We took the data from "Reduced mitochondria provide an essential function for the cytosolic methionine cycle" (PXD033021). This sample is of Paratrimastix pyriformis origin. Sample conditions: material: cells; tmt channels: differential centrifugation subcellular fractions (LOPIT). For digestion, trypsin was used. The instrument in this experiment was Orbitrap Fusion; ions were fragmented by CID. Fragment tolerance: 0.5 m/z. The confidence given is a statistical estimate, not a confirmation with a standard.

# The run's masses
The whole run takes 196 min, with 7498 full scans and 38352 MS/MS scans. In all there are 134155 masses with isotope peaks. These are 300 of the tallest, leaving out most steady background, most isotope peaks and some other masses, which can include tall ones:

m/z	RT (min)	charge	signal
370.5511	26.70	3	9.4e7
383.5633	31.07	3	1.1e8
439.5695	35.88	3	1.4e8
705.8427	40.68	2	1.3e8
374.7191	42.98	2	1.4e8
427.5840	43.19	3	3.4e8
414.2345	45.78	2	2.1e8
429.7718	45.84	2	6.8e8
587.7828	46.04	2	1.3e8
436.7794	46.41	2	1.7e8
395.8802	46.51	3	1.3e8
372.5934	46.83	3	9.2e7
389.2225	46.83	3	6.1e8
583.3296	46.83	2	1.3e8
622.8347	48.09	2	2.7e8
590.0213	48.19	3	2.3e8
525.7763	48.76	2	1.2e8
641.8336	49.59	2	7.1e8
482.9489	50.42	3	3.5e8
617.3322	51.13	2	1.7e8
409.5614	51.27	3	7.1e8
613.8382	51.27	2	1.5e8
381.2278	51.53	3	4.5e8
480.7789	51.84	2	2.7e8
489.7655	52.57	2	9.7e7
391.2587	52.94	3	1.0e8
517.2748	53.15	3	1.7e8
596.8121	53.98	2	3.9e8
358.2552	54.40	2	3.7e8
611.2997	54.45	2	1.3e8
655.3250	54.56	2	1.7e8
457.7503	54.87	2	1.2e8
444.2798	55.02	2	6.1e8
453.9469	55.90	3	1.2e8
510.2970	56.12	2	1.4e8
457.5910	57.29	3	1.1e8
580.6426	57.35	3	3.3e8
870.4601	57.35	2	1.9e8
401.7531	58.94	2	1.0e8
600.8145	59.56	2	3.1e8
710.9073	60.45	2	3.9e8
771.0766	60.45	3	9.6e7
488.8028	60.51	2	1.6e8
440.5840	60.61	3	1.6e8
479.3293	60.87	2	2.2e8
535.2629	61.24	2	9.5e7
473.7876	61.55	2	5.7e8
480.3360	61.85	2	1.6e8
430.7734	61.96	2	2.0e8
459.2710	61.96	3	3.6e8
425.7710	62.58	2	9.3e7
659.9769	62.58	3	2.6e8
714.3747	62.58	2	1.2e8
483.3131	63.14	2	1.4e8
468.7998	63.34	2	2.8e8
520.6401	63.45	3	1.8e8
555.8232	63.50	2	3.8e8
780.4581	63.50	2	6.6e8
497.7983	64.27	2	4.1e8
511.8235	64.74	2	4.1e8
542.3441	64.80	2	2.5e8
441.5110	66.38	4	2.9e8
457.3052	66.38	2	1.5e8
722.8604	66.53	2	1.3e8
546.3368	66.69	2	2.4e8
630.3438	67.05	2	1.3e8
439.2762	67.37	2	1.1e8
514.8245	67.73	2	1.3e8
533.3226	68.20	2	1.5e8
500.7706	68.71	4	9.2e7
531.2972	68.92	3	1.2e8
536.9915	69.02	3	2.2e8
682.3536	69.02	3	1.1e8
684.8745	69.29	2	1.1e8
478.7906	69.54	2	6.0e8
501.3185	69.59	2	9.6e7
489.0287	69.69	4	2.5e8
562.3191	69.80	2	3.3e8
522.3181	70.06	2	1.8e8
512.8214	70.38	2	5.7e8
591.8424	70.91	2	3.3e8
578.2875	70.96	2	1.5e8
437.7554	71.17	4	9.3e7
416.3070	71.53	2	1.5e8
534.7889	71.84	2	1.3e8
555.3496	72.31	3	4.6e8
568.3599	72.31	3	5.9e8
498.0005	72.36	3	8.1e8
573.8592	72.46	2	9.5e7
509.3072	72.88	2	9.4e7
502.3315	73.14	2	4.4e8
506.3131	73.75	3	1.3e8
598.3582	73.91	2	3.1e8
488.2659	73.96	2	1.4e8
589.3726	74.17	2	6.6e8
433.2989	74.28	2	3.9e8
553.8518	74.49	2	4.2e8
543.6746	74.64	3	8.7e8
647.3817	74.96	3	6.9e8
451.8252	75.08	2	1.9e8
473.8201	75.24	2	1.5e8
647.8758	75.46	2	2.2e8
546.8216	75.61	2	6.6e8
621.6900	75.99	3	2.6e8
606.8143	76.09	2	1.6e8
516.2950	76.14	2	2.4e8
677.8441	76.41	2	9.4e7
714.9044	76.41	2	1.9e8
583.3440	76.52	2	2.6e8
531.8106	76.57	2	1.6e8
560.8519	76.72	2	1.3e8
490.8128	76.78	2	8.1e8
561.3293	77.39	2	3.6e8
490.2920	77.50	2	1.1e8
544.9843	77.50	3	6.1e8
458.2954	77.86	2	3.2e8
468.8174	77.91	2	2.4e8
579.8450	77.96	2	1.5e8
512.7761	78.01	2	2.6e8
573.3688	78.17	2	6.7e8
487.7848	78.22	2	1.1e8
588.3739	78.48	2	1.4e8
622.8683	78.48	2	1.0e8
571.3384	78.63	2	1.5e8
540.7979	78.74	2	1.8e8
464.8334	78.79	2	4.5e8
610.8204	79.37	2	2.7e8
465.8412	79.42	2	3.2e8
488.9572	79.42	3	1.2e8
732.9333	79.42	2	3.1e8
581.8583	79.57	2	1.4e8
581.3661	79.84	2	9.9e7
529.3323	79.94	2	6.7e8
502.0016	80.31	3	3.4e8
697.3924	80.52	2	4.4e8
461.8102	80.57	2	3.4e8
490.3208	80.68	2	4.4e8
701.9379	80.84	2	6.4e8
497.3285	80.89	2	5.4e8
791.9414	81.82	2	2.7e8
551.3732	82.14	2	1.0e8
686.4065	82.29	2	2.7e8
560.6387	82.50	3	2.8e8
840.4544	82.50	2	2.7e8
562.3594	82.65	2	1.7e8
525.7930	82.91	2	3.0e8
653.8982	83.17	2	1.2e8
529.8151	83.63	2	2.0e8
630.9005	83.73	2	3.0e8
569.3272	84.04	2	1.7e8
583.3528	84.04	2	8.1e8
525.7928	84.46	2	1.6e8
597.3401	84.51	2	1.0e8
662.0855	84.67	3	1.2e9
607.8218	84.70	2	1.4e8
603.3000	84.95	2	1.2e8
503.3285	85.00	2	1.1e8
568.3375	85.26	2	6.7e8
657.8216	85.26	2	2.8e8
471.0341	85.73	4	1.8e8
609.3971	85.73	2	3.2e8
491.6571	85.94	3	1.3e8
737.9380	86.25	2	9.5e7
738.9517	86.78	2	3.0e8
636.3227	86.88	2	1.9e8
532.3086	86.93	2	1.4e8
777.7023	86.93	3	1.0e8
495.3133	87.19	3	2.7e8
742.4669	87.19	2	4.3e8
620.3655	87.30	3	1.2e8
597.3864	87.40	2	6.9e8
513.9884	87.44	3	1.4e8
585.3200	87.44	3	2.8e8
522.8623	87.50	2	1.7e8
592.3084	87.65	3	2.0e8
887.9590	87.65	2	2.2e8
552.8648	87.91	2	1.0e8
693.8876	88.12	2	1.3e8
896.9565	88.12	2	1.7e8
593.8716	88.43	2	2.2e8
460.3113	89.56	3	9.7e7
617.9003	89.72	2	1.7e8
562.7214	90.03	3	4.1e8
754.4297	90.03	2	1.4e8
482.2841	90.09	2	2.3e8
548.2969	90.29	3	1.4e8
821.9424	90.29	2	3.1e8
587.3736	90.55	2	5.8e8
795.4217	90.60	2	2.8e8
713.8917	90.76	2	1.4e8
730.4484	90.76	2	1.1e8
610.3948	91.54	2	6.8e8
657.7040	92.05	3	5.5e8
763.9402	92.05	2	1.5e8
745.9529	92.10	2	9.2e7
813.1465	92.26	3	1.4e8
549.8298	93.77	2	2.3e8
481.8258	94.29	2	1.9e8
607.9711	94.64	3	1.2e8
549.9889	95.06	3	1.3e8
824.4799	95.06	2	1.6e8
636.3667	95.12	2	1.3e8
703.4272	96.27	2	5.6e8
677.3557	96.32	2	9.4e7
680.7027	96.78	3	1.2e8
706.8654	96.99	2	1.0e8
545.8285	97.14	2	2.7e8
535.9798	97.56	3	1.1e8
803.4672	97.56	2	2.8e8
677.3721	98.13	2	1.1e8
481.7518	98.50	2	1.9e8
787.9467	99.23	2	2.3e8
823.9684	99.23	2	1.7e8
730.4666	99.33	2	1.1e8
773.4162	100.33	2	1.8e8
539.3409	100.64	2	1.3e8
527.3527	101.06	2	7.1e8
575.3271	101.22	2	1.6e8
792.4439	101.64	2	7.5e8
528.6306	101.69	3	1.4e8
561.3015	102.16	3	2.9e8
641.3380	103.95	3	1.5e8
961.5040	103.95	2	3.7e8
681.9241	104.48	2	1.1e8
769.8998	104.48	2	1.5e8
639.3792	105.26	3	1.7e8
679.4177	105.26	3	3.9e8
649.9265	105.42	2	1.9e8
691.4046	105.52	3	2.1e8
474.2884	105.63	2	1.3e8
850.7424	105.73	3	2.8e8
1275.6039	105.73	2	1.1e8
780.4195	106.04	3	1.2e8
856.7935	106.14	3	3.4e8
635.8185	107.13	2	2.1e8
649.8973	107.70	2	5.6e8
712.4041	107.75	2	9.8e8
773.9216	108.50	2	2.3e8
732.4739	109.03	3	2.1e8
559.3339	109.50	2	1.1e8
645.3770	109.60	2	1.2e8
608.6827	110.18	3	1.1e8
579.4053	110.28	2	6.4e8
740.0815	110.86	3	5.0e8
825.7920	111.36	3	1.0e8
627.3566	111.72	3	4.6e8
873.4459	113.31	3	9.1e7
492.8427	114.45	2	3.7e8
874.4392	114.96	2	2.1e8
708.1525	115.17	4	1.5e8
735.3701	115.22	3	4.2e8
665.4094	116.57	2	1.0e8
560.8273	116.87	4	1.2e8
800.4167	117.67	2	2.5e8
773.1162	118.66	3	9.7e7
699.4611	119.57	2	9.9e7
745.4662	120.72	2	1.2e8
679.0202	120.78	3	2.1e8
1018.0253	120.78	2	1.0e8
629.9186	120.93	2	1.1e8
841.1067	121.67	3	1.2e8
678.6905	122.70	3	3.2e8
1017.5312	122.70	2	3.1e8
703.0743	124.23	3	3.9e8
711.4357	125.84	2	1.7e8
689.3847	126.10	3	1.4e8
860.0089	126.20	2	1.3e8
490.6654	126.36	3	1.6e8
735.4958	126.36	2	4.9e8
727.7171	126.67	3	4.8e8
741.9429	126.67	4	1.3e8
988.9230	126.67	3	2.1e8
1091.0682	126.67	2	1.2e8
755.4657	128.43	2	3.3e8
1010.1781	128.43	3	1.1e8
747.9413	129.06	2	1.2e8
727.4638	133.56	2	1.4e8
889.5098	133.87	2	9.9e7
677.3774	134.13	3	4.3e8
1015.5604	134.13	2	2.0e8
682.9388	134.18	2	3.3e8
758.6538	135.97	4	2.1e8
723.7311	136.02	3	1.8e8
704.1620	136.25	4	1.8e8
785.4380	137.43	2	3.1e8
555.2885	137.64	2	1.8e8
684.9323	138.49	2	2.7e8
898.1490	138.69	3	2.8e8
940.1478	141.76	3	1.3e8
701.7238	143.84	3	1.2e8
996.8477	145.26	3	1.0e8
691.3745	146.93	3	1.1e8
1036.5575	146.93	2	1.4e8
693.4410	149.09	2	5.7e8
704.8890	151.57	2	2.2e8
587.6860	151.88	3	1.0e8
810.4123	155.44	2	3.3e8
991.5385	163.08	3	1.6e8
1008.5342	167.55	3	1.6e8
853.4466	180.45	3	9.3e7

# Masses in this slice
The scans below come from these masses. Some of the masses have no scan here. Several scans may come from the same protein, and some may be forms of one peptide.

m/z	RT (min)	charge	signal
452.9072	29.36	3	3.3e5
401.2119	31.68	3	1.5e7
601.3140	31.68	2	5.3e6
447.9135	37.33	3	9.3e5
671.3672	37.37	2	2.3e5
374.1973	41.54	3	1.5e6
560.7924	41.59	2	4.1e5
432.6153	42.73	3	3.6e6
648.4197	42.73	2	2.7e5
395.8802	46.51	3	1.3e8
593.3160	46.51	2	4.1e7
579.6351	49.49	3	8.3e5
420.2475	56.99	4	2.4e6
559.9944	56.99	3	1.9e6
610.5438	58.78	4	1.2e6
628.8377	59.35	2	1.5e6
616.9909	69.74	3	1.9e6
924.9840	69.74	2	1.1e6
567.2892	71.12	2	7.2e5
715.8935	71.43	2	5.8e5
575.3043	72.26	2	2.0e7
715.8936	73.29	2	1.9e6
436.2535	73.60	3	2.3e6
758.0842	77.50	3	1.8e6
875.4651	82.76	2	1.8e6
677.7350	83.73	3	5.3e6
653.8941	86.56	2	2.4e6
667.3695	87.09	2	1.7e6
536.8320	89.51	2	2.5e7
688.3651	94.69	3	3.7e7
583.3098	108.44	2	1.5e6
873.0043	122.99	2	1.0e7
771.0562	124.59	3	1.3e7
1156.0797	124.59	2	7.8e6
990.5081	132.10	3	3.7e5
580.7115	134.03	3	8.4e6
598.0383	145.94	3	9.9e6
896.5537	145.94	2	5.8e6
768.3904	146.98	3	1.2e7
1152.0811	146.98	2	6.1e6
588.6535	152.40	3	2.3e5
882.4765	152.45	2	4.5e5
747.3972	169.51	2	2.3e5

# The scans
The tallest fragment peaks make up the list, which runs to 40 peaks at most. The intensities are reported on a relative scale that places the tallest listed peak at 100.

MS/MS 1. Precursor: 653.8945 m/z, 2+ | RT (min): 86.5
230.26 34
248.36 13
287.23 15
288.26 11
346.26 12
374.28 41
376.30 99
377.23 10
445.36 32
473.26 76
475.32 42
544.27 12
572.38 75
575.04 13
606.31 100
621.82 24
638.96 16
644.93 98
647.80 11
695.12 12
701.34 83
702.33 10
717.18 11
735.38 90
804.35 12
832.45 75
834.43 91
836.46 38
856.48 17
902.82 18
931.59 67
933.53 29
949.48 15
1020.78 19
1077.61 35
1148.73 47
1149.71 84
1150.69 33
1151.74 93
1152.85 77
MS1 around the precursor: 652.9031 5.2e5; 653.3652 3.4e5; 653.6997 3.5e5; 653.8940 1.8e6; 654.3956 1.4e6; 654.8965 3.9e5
Best match: [+229.1629]-GSVVEMVK[+229.1629] 0.99
Peaks accounted for: 376.30 y1; 475.32 y2; 606.31 y3; 735.38 y4; 834.43 y5; 933.53 y6; 287.23 b1; 374.28 b2; 473.26 b3; 572.38 b4; 701.34 b5; 832.45 b6; 931.59 b7; 346.26 a2; 445.36 a3; 644.93 p-18^2; 377.23 y1 isotope; 702.33 b5 isotope

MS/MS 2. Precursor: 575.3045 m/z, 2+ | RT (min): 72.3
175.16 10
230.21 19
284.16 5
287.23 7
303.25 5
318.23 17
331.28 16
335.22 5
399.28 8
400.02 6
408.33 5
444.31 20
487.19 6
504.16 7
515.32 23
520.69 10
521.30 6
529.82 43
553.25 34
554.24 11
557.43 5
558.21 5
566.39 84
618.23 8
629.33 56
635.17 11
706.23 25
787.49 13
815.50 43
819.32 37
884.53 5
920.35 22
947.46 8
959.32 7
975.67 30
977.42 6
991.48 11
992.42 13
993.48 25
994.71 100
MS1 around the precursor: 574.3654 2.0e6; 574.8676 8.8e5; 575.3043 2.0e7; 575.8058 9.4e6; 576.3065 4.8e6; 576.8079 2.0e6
Best match: [+229.1629]-TLANWC[+57.0215]R 0.99
Peaks accounted for: 175.16 y1; 335.22 y2; 521.30 y3; 635.17 y4; 706.23 y5; 819.32 y6; 331.28 b1; 444.31 b2; 515.32 b3; 629.33 b4; 815.50 b5; 975.67 b6; 504.16 y3-17; 618.23 y4-17; 303.25 a1; 487.19 a3; 787.49 a5; 947.46 a6; 318.23 y4^2 or y2-17; 566.39 p-18^2

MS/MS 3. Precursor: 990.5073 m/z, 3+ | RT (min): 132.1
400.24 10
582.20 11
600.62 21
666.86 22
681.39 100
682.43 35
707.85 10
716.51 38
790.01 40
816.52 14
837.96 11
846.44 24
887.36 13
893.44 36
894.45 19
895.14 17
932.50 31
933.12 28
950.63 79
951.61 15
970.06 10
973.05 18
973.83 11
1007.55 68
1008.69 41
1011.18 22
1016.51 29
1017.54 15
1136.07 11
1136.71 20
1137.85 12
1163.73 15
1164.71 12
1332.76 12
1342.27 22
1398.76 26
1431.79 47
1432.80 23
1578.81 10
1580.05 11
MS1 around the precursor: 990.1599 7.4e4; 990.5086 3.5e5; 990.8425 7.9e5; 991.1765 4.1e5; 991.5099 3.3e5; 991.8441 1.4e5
Best match: [+229.1629]-AVTVTDAESNDVFLDGVGGPDPPQALR 0.99
Peaks accounted for: 681.39 y6; 893.44 y8; 950.63 y9; 1007.55 y10; 1163.73 y12; 400.24 b2; 600.62 b4; 816.52 b6; 887.36 b7; 1016.51 b8; 1332.76 b11; 666.86 b11^2; 1431.79 b12; 716.51 b12^2; 1578.81 b13; 790.01 b13^2; 846.44 b14^2; 932.50 b16^2; 895.14 b15-18^2; 973.05 b17-18^2; 1136.07 b21-18^2; 682.43 y6 isotope; 894.45 y8 isotope; 951.61 y9 isotope; 1008.69 y10 isotope; 1017.54 b8 isotope; 1164.71 y12 isotope; 1432.80 b12 isotope

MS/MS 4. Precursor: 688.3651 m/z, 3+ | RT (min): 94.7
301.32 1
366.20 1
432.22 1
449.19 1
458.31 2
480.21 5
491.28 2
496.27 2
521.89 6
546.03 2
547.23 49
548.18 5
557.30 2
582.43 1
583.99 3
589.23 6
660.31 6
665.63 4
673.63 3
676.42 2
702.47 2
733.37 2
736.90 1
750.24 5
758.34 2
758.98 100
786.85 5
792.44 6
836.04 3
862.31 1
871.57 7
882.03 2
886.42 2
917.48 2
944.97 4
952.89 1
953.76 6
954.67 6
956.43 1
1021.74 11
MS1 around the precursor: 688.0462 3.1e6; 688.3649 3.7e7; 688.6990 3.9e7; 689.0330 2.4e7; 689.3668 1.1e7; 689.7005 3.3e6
Best match: [+229.1629]-AMDIPERPLTTESAFR 0.99
Peaks accounted for: 480.21 y4; 1021.74 y9; 589.23 y10^2; 702.47 y12^2; 758.98 y13^2; 882.03 y15^2; 432.22 b2; 547.23 b3; 660.31 b4; 886.42 b6; 521.89 b7^2; 792.44 b12^2; 836.04 b13^2; 871.57 b14^2; 944.97 b15^2; 548.18 b3 isotope

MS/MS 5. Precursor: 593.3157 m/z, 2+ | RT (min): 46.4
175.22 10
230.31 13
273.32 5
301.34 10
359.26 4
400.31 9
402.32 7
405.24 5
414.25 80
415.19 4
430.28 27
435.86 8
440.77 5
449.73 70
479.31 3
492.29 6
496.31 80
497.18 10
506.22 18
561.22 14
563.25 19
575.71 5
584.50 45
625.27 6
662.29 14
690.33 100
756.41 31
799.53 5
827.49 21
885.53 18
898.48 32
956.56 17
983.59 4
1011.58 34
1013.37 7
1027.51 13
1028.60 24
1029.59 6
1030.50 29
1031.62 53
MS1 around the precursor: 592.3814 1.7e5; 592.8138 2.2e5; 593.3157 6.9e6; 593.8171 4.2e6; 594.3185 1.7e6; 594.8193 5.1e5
Best match: [+229.1629]-AEMEHALR 0.99
Peaks accounted for: 175.22 y1; 359.26 y3; 496.31 y4; 625.27 y5; 756.41 y6; 885.53 y7; 301.34 b1; 430.28 b2; 561.22 b3; 690.33 b4; 827.49 b5; 414.25 b5^2; 898.48 b6; 449.73 b6^2; 1011.58 b7; 506.22 b7^2; 479.31 y4-17; 273.32 a1; 402.32 a2; 799.53 a5; 983.59 a7; 584.50 p-18^2; 497.18 y4 isotope

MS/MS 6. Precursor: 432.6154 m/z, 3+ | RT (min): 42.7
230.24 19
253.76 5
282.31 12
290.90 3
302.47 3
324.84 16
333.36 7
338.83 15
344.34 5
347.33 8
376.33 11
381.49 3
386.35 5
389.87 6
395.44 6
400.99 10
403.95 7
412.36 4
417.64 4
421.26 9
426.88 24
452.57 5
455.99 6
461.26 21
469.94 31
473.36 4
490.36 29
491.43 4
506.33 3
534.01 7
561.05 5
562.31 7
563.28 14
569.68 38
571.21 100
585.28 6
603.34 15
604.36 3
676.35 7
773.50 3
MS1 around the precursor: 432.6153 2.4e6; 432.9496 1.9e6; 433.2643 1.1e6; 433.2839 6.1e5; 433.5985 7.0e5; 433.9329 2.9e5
Best match: [+229.1629]-RHGLLNK[+229.1629] 0.99
Peaks accounted for: 376.33 y1; 490.36 y2; 603.34 y3; 773.50 y5; 455.99 y6^2; 386.35 b1; 347.33 b4^2; 403.95 b5^2; 461.26 b6^2; 473.36 y2-17; 506.33 b2-17; 562.31 b3-18; 563.28 b3-17; 426.88 p-18^3; 491.43 y2 isotope; 604.36 y3 isotope

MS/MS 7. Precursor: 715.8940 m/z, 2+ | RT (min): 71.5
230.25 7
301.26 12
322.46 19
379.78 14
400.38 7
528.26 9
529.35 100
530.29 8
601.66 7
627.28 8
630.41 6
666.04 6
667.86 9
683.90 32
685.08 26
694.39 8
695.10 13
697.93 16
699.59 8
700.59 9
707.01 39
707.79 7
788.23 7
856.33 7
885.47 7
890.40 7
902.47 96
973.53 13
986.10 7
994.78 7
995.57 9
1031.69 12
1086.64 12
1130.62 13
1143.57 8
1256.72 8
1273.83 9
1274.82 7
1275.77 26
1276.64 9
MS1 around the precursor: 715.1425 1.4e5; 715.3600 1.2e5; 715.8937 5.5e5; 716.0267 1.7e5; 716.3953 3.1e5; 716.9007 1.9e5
Best match: [+229.1629]-AVENSGN[+0.9840]AIGIR 0.65; [+229.1629]-AVEN[+0.9840]SGNAIGIR 0.05; something unlisted 0.30
Peaks accounted for, assuming the first: 902.47 y9; 1031.69 y10; 1130.62 y11; 301.26 b1; 400.38 b2; 973.53 b8; 1086.64 b9; 1143.57 b10; 1256.72 b11; 627.28 y6-17; 529.35 y5 or b3; 707.01 p-18^2

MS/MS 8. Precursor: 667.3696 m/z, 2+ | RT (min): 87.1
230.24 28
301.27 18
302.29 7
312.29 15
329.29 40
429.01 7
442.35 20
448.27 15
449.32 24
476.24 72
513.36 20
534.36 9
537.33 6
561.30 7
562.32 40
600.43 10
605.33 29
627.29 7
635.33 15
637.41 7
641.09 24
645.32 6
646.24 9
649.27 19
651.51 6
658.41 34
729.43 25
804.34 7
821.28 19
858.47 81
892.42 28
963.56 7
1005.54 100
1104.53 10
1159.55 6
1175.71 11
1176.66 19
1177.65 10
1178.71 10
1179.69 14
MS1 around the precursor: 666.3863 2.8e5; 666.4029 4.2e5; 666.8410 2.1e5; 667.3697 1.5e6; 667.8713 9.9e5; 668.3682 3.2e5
Best match: [+229.1629]-VLASEEFPGR 0.99
Peaks accounted for: 476.24 y4; 605.33 y5; 821.28 y7; 892.42 y8; 1005.54 y9; 442.35 b2; 513.36 b3; 600.43 b4; 729.43 b5; 858.47 b6; 1159.55 b9; 804.34 y7-17; 301.27 a1; 329.29 b1 or y3; 658.41 p-18^2

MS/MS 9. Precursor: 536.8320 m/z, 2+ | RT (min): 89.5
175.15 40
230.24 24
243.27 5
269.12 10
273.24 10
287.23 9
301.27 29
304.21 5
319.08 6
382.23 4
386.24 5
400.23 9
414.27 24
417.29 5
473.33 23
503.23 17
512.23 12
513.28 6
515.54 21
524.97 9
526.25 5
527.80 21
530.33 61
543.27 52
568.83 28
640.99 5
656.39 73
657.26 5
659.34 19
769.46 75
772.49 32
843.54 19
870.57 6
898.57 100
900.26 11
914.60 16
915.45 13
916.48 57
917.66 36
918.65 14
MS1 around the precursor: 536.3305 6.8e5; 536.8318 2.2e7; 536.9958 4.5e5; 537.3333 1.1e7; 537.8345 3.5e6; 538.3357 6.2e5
Best match: [+229.1629]-AIEILER 0.99
Peaks accounted for: 175.15 y1; 304.21 y2; 417.29 y3; 530.33 y4; 659.34 y5; 772.49 y6; 301.27 b1; 414.27 b2; 543.27 b3; 656.39 b4; 769.46 b5; 898.57 b6; 400.23 y3-17; 512.23 y4-18; 526.25 b3-17; 273.24 a1; 386.24 a2; 870.57 a6; 527.80 p-18^2; 657.26 b4 isotope

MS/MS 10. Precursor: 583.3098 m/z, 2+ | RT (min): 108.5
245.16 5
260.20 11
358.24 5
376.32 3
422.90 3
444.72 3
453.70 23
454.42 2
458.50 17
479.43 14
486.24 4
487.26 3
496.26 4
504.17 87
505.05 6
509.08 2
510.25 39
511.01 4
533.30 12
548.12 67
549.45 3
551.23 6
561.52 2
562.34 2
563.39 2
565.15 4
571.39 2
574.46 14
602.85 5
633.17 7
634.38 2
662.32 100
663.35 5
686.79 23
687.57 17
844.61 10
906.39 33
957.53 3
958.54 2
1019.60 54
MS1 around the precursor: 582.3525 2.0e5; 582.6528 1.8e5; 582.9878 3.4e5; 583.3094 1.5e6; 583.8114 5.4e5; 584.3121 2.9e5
Best match: [+229.1629]-GFVEPM[+15.9949]LQ 0.98
Peaks accounted for: 260.20 y2; 504.17 y4; 633.17 y5; 533.30 b3; 662.32 b4; 906.39 b6; 1019.60 b7; 486.24 y4-18; 574.46 p-18^2; 505.05 y4 isotope; 663.35 b4 isotope

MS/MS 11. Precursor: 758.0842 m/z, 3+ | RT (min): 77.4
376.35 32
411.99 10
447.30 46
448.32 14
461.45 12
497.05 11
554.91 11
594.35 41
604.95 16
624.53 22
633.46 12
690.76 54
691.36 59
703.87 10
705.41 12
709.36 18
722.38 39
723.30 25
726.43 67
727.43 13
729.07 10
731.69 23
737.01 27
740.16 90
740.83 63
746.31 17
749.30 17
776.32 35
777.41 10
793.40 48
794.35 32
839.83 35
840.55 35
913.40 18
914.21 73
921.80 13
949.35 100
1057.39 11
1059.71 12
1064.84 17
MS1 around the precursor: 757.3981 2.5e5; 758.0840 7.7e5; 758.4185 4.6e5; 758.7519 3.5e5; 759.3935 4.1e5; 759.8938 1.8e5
Best match: [+229.1629]-QHTIIVADTGDVAQM[+15.9949]AK[+229.1629] 0.99
Peaks accounted for: 376.35 y1; 447.30 y2; 594.35 y3; 722.38 y4; 793.40 y5; 709.36 b4; 411.99 b5^2; 461.45 b6^2; 497.05 b7^2; 604.95 b9^2; 633.46 b10^2; 690.76 b11^2; 740.16 b12^2; 839.83 b14^2; 913.40 b15^2; 949.35 b16^2; 705.41 y4-17; 624.53 b10-18^2; 448.32 y2 isotope; 794.35 y5 isotope

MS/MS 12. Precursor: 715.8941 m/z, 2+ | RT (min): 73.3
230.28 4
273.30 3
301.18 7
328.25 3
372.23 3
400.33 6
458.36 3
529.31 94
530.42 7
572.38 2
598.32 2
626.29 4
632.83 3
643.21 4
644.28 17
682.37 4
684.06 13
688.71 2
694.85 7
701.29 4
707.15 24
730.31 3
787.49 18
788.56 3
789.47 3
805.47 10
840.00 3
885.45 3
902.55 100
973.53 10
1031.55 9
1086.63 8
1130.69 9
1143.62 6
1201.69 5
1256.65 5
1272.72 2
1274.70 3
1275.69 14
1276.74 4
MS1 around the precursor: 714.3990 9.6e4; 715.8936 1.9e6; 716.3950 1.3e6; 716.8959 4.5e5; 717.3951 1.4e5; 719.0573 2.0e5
Best match: [+229.1629]-AVENSGN[+0.9840]AIGIR 0.55; [+229.1629]-AVEN[+0.9840]SGNAIGIR 0.05; something unlisted 0.40
Peaks accounted for, assuming the first: 458.36 y4; 644.28 y6; 701.29 y7; 902.55 y9; 1031.55 y10; 1130.69 y11; 301.18 b1; 400.33 b2; 730.31 b5; 787.49 b6; 973.53 b8; 1086.63 b9; 1143.62 b10; 1256.65 b11; 328.25 y3-17; 626.29 b4-17; 273.30 a1; 372.23 a2; 529.31 b3 or y5; 707.15 p-18^2

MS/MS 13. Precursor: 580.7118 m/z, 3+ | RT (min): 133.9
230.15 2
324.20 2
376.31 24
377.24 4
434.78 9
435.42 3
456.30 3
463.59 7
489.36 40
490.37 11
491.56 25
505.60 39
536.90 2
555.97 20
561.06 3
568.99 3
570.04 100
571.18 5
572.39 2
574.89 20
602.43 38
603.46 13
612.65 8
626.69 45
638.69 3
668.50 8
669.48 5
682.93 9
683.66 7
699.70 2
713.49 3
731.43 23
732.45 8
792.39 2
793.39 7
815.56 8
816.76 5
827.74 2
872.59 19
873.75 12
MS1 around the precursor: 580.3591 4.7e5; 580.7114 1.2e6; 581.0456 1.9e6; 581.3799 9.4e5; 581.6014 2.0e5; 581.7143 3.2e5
Best match: [+229.1629]-LIVLFGHEILK[+229.1629] 0.99
Peaks accounted for: 376.31 y1; 489.36 y2; 602.43 y3; 731.43 y4; 434.78 y5^2; 536.90 y7^2; 699.70 y10^2; 456.30 b2; 668.50 b4; 815.56 b5; 872.59 b6; 505.60 b7^2; 570.04 b8^2; 626.69 b9^2; 682.93 b10^2; 713.49 y4-18; 574.89 p-18^3; 377.24 y1 isotope; 490.37 y2 isotope; 603.46 y3 isotope; 669.48 b4 isotope; 732.45 y4 isotope; 816.76 b5 isotope; 873.75 b6 isotope

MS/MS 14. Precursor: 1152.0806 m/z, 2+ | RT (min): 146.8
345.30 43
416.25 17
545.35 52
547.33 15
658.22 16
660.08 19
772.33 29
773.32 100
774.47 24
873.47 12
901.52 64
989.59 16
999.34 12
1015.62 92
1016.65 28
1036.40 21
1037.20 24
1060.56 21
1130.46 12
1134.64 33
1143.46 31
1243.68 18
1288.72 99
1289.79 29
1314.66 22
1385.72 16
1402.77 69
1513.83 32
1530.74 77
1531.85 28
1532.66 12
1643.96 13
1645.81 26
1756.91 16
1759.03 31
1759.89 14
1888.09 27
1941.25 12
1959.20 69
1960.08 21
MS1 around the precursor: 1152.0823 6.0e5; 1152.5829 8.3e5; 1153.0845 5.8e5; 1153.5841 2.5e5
Best match: [+229.1629]-WELNENPMATDLLSDGIR 0.99
Peaks accounted for: 345.30 y3; 547.33 y5; 773.32 y7; 989.59 y9; 1060.56 y10; 1288.72 y12; 1402.77 y13; 1531.85 y14; 1645.81 y15; 1759.03 y16; 1888.09 y17; 416.25 b1; 545.35 b2; 772.33 b4; 901.52 b5; 1015.62 b6; 1243.68 b8; 1314.66 b9; 1530.74 b11; 1643.96 b12; 1756.91 b13; 1959.20 b15; 1385.72 y13-17; 873.47 a5; 1513.83 b11-17 or y14-18; 1143.46 p-18^2; 774.47 y7 isotope; 1016.65 b6 isotope; 1289.79 y12 isotope; 1532.66 y14 isotope; 1759.89 y16 isotope; 1960.08 b15 isotope

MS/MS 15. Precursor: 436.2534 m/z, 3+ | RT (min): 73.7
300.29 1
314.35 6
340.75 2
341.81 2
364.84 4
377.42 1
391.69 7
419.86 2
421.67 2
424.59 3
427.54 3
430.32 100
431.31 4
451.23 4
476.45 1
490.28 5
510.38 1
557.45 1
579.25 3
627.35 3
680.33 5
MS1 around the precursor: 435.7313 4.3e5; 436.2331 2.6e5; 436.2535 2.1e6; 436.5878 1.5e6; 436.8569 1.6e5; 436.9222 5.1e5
Best match: [+229.1629]-FLHTQYLR 0.99
Peaks accounted for: 451.23 y3; 579.25 y4; 680.33 y5; 340.75 y5^2; 490.28 b2; 627.35 b3; 314.35 b3^2; 364.84 b4^2; 430.32 p-18^3

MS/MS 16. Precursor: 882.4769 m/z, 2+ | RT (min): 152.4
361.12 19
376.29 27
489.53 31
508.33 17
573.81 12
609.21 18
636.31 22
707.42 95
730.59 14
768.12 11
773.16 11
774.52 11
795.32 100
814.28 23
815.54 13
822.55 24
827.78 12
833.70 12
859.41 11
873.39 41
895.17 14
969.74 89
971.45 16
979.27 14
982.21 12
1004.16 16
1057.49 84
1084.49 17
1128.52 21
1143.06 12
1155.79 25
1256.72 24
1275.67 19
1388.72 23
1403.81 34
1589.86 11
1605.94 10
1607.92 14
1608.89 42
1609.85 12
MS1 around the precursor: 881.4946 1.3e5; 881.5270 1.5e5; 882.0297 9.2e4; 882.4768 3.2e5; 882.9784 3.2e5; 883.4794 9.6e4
Best match: [+229.1629]-MFTADFDAFLK[+229.1629] 0.99
Peaks accounted for: 376.29 y1; 489.53 y2; 636.31 y3; 707.42 y4; 822.55 y5; 969.74 y6; 1084.49 y7; 1155.79 y8; 1256.72 y9; 1403.81 y10; 361.12 b1; 508.33 b2; 609.21 b3; 795.32 b5; 1057.49 b7; 1128.52 b8; 1275.67 b9; 1388.72 b10; 873.39 p-18^2

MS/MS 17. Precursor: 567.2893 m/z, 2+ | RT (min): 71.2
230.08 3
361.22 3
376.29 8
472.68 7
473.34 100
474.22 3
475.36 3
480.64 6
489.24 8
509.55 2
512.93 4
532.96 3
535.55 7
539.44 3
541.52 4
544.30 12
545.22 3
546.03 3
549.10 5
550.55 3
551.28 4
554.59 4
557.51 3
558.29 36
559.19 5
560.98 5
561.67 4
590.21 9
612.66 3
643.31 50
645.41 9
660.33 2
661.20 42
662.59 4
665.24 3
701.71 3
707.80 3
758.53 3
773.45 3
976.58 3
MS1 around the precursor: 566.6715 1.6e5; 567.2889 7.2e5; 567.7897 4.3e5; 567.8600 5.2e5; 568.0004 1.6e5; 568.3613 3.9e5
Best match: [+42.0106]-MEGETAPK[+229.1629] 0.95
Peaks accounted for: 376.29 y1; 473.34 y2; 544.30 y3; 645.41 y4; 489.24 b4; 590.21 b5; 661.20 b6; 643.31 b6-18; 558.29 p-18^2; 474.22 y2 isotope; 545.22 y3 isotope

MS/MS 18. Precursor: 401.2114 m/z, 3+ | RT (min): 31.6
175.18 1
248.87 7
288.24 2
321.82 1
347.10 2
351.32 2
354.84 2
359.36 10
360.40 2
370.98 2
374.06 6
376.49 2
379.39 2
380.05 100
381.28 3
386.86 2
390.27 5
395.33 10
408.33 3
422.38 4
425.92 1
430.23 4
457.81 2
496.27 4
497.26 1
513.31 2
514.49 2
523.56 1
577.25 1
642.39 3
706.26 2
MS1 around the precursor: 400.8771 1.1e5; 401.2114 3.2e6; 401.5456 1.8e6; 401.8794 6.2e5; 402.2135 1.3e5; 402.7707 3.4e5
Against scan 5, the neutral mass is about 16.00 Da heavier. Recurring here: scan 5's b2, y3 and y4. Moved by the same mass, divided by the ion's charge: scan 5's b5^2 to 422.38.
Best match: [+229.1629]-AEM[+15.9949]EHALR 0.99
Peaks accounted for: 288.24 y2; 359.36 y3; 496.27 y4; 248.87 y4^2; 386.86 y6^2; 430.23 b2; 422.38 b5^2; 395.33 p-18^3; 360.40 y3 isotope; 497.26 y4 isotope

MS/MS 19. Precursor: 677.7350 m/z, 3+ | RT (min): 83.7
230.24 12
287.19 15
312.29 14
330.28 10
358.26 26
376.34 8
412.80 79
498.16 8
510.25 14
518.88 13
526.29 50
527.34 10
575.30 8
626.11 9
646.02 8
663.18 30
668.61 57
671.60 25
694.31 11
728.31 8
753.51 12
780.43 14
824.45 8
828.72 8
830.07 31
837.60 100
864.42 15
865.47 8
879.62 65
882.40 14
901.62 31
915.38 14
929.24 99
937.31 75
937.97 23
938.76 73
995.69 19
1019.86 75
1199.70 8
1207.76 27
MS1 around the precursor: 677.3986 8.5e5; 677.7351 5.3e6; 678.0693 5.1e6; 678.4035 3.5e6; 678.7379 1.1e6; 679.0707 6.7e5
Best match: [+229.1629]-GAPAPASTIPDRPVVVVR 0.99
Peaks accounted for: 668.61 y6; 824.45 y7; 412.80 y7^2; 518.88 y9^2; 575.30 y10^2; 626.11 y11^2; 837.60 y16^2; 287.19 b1; 358.26 b2; 526.29 b4; 312.29 b5^2; 694.31 b6; 882.40 b8; 995.69 b9; 1207.76 b11; 830.07 b15^2; 879.62 b16^2; 929.24 b17^2; 828.72 y16-18^2; 330.28 a2; 753.51 y14^2 or a7; 527.34 b4 isotope

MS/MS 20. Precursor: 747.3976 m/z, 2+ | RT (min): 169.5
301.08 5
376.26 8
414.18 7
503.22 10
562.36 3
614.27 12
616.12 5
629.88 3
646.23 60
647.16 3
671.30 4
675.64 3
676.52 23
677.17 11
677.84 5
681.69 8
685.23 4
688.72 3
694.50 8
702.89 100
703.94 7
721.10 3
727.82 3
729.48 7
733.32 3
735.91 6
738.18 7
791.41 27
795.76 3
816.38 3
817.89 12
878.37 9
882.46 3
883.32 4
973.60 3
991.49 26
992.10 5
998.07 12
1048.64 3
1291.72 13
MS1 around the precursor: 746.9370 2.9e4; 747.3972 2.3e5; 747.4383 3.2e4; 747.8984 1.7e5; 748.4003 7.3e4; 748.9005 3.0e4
Best match: [+229.1629]-DFWLSIGNEIA 0.90
Peaks accounted for: 503.22 y5; 816.38 y8; 791.41 b4; 878.37 b5; 991.49 b6; 1048.64 b7; 1291.72 b9; 685.23 y7-18; 973.60 b6-18

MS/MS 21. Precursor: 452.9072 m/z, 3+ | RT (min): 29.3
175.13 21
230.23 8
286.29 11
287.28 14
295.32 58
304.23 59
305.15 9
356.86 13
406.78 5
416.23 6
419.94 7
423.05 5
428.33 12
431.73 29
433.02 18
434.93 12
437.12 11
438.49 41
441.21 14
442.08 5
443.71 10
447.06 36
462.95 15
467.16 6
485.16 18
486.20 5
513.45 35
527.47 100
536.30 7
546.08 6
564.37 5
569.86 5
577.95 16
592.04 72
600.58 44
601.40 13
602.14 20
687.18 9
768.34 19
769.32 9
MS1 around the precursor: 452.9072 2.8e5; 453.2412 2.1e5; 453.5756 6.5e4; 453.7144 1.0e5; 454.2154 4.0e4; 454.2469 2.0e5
Best match: [+229.1629]-GPTPADREER 0.80; something unlisted 0.20
Peaks accounted for: 175.13 y1; 304.23 y2; 433.02 y3; 295.32 y4^2; 437.12 y7^2; 287.28 b1; 485.16 b3; 768.34 b6; 462.95 b7^2; 527.47 b8^2; 592.04 b9^2; 416.23 y3-17; 467.16 b3-18; 564.37 b4-18; 447.06 p-18^3; 486.20 b3 isotope; 769.32 b6 isotope

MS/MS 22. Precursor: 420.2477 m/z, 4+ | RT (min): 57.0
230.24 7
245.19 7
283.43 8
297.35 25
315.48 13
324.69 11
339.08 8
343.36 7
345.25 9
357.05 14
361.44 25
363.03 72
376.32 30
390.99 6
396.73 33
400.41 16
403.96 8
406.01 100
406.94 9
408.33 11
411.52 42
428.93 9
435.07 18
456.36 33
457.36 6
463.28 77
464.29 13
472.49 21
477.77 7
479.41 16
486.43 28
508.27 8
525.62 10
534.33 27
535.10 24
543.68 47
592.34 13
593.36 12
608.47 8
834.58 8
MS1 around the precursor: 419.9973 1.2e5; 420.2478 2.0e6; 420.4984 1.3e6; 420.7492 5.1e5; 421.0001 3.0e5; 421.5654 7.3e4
Best match: [+229.1629]-ILHQIHDESK[+229.1629] 0.99
Peaks accounted for: 376.32 y1; 463.28 y2; 592.34 y3; 479.41 y6^2; 408.33 y8^3; 343.36 b1; 456.36 b2; 297.35 b3^2; 361.44 b4^2; 834.58 b5; 486.43 b6^2; 324.69 b6^3; 608.47 b8^2; 406.01 b8^3; 435.07 b9^3; 534.33 y7-18^2; 543.68 b7^2 or y7^2; 457.36 b2 isotope; 464.29 y2 isotope

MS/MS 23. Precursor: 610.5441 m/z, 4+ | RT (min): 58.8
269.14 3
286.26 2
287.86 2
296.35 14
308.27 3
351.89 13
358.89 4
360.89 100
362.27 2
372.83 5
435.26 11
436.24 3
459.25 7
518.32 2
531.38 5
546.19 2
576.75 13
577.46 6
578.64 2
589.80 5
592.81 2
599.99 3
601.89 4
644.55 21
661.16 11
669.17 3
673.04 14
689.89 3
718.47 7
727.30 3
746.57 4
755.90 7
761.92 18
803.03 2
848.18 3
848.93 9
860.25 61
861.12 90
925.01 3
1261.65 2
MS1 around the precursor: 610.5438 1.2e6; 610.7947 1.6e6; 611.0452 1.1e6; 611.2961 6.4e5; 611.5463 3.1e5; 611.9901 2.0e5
Best match: [+229.1629]-GGDREPYGPEGPYDERPYR 0.99
Peaks accounted for: 435.26 y3; 296.35 y4^2; 360.89 y5^2; 576.75 y9^2; 689.89 y11^2; 661.16 y16^3; 459.25 b3; 308.27 b4^2; 372.83 b5^2; 531.38 b8^2; 644.55 b10^2; 673.04 b11^2; 803.03 b13^2; 860.25 b14^2; 925.01 b15^2; 351.89 y5-18^2; 727.30 b5-17; 436.24 y3 isotope

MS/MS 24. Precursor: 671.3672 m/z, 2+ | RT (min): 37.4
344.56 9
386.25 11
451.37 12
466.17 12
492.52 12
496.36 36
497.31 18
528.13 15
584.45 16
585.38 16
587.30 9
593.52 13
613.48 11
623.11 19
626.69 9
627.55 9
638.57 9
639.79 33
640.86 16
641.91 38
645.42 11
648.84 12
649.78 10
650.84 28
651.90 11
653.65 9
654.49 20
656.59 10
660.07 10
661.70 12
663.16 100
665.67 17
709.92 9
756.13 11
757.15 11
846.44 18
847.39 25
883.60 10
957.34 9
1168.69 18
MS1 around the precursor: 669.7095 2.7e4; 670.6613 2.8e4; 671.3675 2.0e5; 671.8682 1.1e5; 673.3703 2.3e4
Compared with scan 5, this peptide measures about 156.10 Da heavier. Recurring here: scan 5's y4 and y6. Shifted by that mass, divided by the ion's charge: scan 5's b4 to 846.44 (b5 here), b7^2 to 584.45 (b8^2 here).
Best match: [+229.1629]-RAEMEHALR 0.98
Peaks accounted for: 496.36 y4; 756.13 y6; 386.25 b1; 846.44 b5; 584.45 b8^2; 663.16 p-17^2

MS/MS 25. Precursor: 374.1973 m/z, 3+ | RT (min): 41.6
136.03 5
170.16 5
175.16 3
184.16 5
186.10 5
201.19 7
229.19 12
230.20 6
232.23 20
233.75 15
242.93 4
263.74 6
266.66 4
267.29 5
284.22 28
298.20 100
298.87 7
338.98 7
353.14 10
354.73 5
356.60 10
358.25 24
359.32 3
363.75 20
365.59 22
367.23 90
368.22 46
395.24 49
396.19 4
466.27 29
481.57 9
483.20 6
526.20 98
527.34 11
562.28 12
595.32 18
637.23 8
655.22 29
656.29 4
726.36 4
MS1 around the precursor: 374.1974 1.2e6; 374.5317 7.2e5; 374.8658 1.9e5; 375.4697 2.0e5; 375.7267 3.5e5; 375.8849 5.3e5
Best match: [+229.1629]-HVEMYGR 0.99
Peaks accounted for: 175.16 y1; 232.23 y2; 395.24 y3; 526.20 y4; 263.74 y4^2; 655.22 y5; 367.23 b1; 184.16 b1^2; 466.27 b2; 233.75 b2^2; 595.32 b3; 298.20 b3^2; 726.36 b4; 363.75 b4^2; 637.23 y5-18; 354.73 b4-18^2; 136.03 Imm-Y; 396.19 y3 isotope; 527.34 y4 isotope; 656.29 y5 isotope

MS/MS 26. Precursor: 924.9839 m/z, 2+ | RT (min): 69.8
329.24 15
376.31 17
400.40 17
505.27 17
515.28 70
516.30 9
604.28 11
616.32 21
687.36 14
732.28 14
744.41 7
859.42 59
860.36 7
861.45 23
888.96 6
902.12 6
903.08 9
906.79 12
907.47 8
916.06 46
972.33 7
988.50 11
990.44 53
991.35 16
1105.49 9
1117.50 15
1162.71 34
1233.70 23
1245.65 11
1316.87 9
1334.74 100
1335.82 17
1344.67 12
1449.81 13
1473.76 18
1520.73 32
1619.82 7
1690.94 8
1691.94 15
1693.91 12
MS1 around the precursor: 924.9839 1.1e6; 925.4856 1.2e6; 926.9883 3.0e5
Best match: [+229.1629]-VADTAGDEEQVEK[+229.1629] 0.99
Peaks accounted for: 376.31 y1; 505.27 y2; 604.28 y3; 732.28 y4; 861.45 y5; 990.44 y6; 1105.49 y7; 1162.71 y8; 1233.70 y9; 1334.74 y10; 1449.81 y11; 1520.73 y12; 329.24 b1; 400.40 b2; 515.28 b3; 616.32 b4; 687.36 b5; 744.41 b6; 859.42 b7; 988.50 b8; 1117.50 b9; 1245.65 b10; 1344.67 b11; 1473.76 b12; 972.33 y6-18; 916.06 p-18^2; 516.30 b3 isotope; 860.36 b7 isotope; 991.35 y6 isotope; 1335.82 y10 isotope

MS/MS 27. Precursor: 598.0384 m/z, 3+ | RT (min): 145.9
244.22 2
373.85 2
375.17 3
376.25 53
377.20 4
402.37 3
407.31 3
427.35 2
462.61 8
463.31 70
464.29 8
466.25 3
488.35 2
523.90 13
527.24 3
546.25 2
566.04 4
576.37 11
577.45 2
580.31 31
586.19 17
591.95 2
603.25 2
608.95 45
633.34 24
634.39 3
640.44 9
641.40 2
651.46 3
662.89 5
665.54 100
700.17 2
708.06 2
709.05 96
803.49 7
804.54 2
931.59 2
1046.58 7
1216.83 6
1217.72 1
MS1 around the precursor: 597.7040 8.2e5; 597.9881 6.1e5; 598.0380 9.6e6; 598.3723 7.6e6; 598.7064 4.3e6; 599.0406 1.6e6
Best match: [+229.1629]-LIALYQDLGISK[+229.1629] 0.99
Peaks accounted for: 376.25 y1; 463.31 y2; 576.37 y3; 373.85 y5^2; 527.24 b3; 640.44 b4; 803.49 b5; 402.37 b5^2; 931.59 b6; 466.25 b6^2; 1046.58 b7; 523.90 b7^2; 580.31 b8^2; 1216.83 b9; 608.95 b9^2; 665.54 b10^2; 709.05 b11^2; 633.34 y4 or y9^2; 377.20 y1 isotope; 464.29 y2 isotope; 577.45 y3 isotope; 641.40 b4 isotope; 804.54 b5 isotope; 1217.72 b9 isotope

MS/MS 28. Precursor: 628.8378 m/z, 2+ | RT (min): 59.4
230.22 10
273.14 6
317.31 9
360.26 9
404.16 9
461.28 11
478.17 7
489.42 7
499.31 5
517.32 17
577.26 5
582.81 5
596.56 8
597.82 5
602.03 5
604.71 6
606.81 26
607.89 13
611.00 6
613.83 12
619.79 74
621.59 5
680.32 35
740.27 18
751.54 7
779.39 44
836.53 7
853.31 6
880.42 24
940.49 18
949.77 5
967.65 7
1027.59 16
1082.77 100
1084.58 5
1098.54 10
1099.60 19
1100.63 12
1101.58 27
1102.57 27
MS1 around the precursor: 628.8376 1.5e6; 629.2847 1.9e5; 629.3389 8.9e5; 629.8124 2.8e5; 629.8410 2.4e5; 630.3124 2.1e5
Best match: [+229.1629]-SSIYVTSDR 0.99
Peaks accounted for: 478.17 y4; 577.26 y5; 740.27 y6; 853.31 y7; 940.49 y8; 317.31 b1; 404.16 b2; 517.32 b3; 680.32 b4; 779.39 b5; 880.42 b6; 967.65 b7; 273.14 y2-17; 499.31 b3-18; 489.42 a3; 619.79 p-18^2

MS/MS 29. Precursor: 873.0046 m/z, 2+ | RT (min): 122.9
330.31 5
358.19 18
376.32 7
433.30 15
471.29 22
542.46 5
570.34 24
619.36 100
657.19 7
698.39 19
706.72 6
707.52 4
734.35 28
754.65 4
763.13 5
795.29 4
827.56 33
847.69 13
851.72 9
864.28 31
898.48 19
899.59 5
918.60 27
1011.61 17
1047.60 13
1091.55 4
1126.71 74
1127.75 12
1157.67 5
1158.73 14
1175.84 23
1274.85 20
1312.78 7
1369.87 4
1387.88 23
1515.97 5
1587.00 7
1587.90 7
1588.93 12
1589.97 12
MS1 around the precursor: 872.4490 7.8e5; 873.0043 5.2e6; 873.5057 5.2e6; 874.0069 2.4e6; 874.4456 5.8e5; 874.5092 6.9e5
Best match: [+229.1629]-QLVQEAIDWGK[+229.1629] 0.99
Peaks accounted for: 376.32 y1; 433.30 y2; 619.36 y3; 734.35 y4; 847.69 y5; 918.60 y6; 1047.60 y7; 1175.84 y8; 1274.85 y9; 1387.88 y10; 358.19 b1; 471.29 b2; 570.34 b3; 698.39 b4; 827.56 b5; 898.48 b6; 1011.61 b7; 1126.71 b8; 1312.78 b9; 1157.67 y8-18; 1158.73 y8-17; 330.31 a1; 542.46 a3; 864.28 p-18^2; 899.59 b6 isotope; 1127.75 b8 isotope

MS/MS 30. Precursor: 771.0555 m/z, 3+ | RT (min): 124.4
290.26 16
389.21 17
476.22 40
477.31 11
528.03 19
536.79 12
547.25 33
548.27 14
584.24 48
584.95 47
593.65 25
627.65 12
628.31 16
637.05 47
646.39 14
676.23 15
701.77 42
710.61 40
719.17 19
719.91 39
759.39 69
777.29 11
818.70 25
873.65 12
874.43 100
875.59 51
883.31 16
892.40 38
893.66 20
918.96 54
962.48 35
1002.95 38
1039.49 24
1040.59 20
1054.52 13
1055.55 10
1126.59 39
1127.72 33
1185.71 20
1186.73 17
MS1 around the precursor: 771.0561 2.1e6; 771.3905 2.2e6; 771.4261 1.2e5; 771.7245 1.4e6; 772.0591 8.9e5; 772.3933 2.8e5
Best match: [+229.1629]-VSTELDPTLSFDTEASVDR 0.99
Peaks accounted for: 290.26 y2; 389.21 y3; 476.22 y4; 547.25 y5; 676.23 y6; 777.29 y7; 892.40 y8; 1039.49 y9; 1126.59 y10; 719.17 y13^2; 646.39 b4; 759.39 b5; 874.43 b6; 536.79 b8^2; 1185.71 b9; 593.65 b9^2; 637.05 b10^2; 710.61 b11^2; 818.70 b13^2; 883.31 b14^2; 1054.52 b8-18; 584.24 b9-18^2; 477.31 y4 isotope; 548.27 y5 isotope; 875.59 b6 isotope; 1040.59 y9 isotope; 1055.55 b8-18 isotope; 1127.72 y10 isotope; 1186.73 b9 isotope

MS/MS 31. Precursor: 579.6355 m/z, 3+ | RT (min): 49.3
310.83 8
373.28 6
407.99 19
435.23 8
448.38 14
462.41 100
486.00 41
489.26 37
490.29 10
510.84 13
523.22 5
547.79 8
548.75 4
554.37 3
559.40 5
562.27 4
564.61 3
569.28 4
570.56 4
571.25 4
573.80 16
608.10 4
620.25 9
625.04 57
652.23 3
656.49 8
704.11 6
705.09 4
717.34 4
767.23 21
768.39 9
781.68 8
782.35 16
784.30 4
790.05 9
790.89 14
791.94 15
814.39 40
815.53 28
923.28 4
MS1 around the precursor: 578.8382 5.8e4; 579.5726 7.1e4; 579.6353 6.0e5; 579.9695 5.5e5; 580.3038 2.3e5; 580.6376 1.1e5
Best match: [+229.1629]-SGDYDRPPPPPPGR 0.99
Peaks accounted for: 523.22 y5; 620.25 y6; 717.34 y7; 814.39 y8; 407.99 y8^2; 486.00 y9^2; 625.04 y11^2; 489.26 b3; 652.23 b4; 767.23 b5; 923.28 b6; 462.41 b6^2; 510.84 b7^2; 559.40 b8^2; 656.49 b10^2; 782.35 b13^2; 573.80 p-18^3; 490.29 b3 isotope; 768.39 b5 isotope

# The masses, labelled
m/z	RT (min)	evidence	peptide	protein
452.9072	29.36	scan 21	[+229.1629]-GPTPADREER (uncertain)	K Homology domain-containing protein (A0ABQ8UU73), if the peptide is right
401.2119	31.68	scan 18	[+229.1629]-AEM[+15.9949]EHALR	60S ribosomal protein L36 (A0ABQ8UQQ6)
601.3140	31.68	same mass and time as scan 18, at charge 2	[+229.1629]-AEM[+15.9949]EHALR	60S ribosomal protein L36 (A0ABQ8UQQ6)
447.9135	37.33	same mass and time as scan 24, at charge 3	[+229.1629]-RAEMEHALR	60S ribosomal protein L36 (A0ABQ8UQQ6)
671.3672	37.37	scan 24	[+229.1629]-RAEMEHALR	60S ribosomal protein L36 (A0ABQ8UQQ6)
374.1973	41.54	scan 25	[+229.1629]-HVEMYGR	Transaldolase (A0ABQ8UW30)
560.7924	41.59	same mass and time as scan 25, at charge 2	[+229.1629]-HVEMYGR	Transaldolase (A0ABQ8UW30)
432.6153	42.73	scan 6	[+229.1629]-RHGLLNK[+229.1629]	60S ribosomal protein L36 (A0ABQ8UQQ6)
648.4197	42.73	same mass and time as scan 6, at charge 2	[+229.1629]-RHGLLNK[+229.1629]	60S ribosomal protein L36 (A0ABQ8UQQ6)
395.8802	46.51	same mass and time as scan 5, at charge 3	[+229.1629]-AEMEHALR	60S ribosomal protein L36 (A0ABQ8UQQ6)
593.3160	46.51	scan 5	[+229.1629]-AEMEHALR	60S ribosomal protein L36 (A0ABQ8UQQ6)
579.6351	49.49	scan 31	[+229.1629]-SGDYDRPPPPPPGR	K Homology domain-containing protein (A0ABQ8UU73)
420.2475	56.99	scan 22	[+229.1629]-ILHQIHDESK[+229.1629]	Proteasome subunit alpha type-3 (A0ABQ8U9T7)
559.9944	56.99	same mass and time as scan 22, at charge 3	[+229.1629]-ILHQIHDESK[+229.1629]	Proteasome subunit alpha type-3 (A0ABQ8U9T7)
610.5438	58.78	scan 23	[+229.1629]-GGDREPYGPEGPYDERPYR	K Homology domain-containing protein (A0ABQ8UU73)
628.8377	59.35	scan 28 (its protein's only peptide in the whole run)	[+229.1629]-SSIYVTSDR	Uncharacterized protein (A0ABQ8UWS4) (rests on one peptide)
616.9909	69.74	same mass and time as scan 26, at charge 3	[+229.1629]-VADTAGDEEQVEK[+229.1629]	Intraflagellar transport protein 57 (A0ABQ8UKD1)
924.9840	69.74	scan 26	[+229.1629]-VADTAGDEEQVEK[+229.1629]	Intraflagellar transport protein 57 (A0ABQ8UKD1)
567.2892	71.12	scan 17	[+42.0106]-MEGETAPK[+229.1629]	60S ribosomal protein L36 (A0ABQ8UQQ6)
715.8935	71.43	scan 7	[+229.1629]-AVENSGN[+0.9840]AIGIR (uncertain)	Proteasome subunit alpha type-3 (A0ABQ8U9T7), if the peptide is right
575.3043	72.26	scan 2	[+229.1629]-TLANWC[+57.0215]R	Proteasome subunit alpha type-3 (A0ABQ8U9T7)
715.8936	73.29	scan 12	[+229.1629]-AVENSGN[+0.9840]AIGIR (uncertain)	Proteasome subunit alpha type-3 (A0ABQ8U9T7), if the peptide is right
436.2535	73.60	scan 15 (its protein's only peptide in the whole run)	[+229.1629]-FLHTQYLR	Uncharacterized protein (A0ABQ8UVW0) (rests on one peptide)
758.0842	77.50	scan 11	[+229.1629]-QHTIIVADTGDVAQM[+15.9949]AK[+229.1629]	Transaldolase (A0ABQ8UW30)
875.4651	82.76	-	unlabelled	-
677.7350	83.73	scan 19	[+229.1629]-GAPAPASTIPDRPVVVVR	Intraflagellar transport protein 57 (A0ABQ8UKD1)
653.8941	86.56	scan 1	[+229.1629]-GSVVEMVK[+229.1629]	K Homology domain-containing protein (A0ABQ8UU73)
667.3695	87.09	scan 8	[+229.1629]-VLASEEFPGR	K Homology domain-containing protein (A0ABQ8UU73)
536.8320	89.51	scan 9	[+229.1629]-AIEILER	Transaldolase (A0ABQ8UW30)
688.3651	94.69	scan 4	[+229.1629]-AMDIPERPLTTESAFR	Transaldolase (A0ABQ8UW30)
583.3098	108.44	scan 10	[+229.1629]-GFVEPM[+15.9949]LQ	Transaldolase (A0ABQ8UW30)
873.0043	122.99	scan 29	[+229.1629]-QLVQEAIDWGK[+229.1629]	Transaldolase (A0ABQ8UW30)
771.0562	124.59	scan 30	[+229.1629]-VSTELDPTLSFDTEASVDR	Transaldolase (A0ABQ8UW30)
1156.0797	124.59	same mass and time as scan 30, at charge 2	[+229.1629]-VSTELDPTLSFDTEASVDR	Transaldolase (A0ABQ8UW30)
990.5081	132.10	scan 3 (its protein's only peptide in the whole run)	[+229.1629]-AVTVTDAESNDVFLDGVGGPDPPQALR	Uncharacterized protein (A0ABQ8UT65) (rests on one peptide)
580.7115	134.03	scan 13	[+229.1629]-LIVLFGHEILK[+229.1629]	Transaldolase (A0ABQ8UW30)
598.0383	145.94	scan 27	[+229.1629]-LIALYQDLGISK[+229.1629]	Transaldolase (A0ABQ8UW30)
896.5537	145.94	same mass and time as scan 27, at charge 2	[+229.1629]-LIALYQDLGISK[+229.1629]	Transaldolase (A0ABQ8UW30)
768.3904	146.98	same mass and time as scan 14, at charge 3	[+229.1629]-WELNENPMATDLLSDGIR	Transaldolase (A0ABQ8UW30)
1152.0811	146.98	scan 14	[+229.1629]-WELNENPMATDLLSDGIR	Transaldolase (A0ABQ8UW30)
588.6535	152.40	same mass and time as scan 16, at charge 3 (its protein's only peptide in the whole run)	[+229.1629]-MFTADFDAFLK[+229.1629]	Ubiquitin carboxyl-terminal hydrolase (A0ABQ8UQ16) (rests on one peptide)
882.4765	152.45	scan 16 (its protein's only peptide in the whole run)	[+229.1629]-MFTADFDAFLK[+229.1629]	Ubiquitin carboxyl-terminal hydrolase (A0ABQ8UQ16) (rests on one peptide)
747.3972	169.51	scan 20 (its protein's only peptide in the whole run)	[+229.1629]-DFWLSIGNEIA	mRNA m(6)A methyltransferase (A0ABQ8UAI4) (rests on one peptide)

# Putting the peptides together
- Scans 1, 8, 23 and 31: 4 peptides of K Homology domain-containing protein (PAPYR_1255, A0ABQ8UU73). These scans cover residues 206-224, 271-280, 316-329 and 493-500 of its 640 residues. Scan 21 may belong here too.
- Scans 2 and 22: 2 peptides of Proteasome subunit alpha type-3 (PAPYR_10612, A0ABQ8U9T7). These scans cover residues 87-93 and 198-207 of its 251 residues. Scans 7 and 12 may belong here too.
- Scans 4, 9, 10, 11, 13, 14, 25, 27, 29 and 30: 10 peptides of Transaldolase (PAPYR_925, A0ABQ8UW30). These scans cover residues 333-339, 500-516, 540-550, 568-578, 584-602, 606-617, 633-639, 761-794 and 805-812 of its 812 residues.
- Scans 5, 6, 17, 18 and 24: 4 peptides of 60S ribosomal protein L36 (PAPYR_3021, A0ABQ8UQQ6). These scans cover residues 1-8, 21-27 and 79-87 of its 100 residues.
- Scans 19 and 26: 2 peptides of Intraflagellar transport protein 57 (PAPYR_6447, A0ABQ8UKD1). These scans cover residues 267-284 and 502-514 of its 569 residues.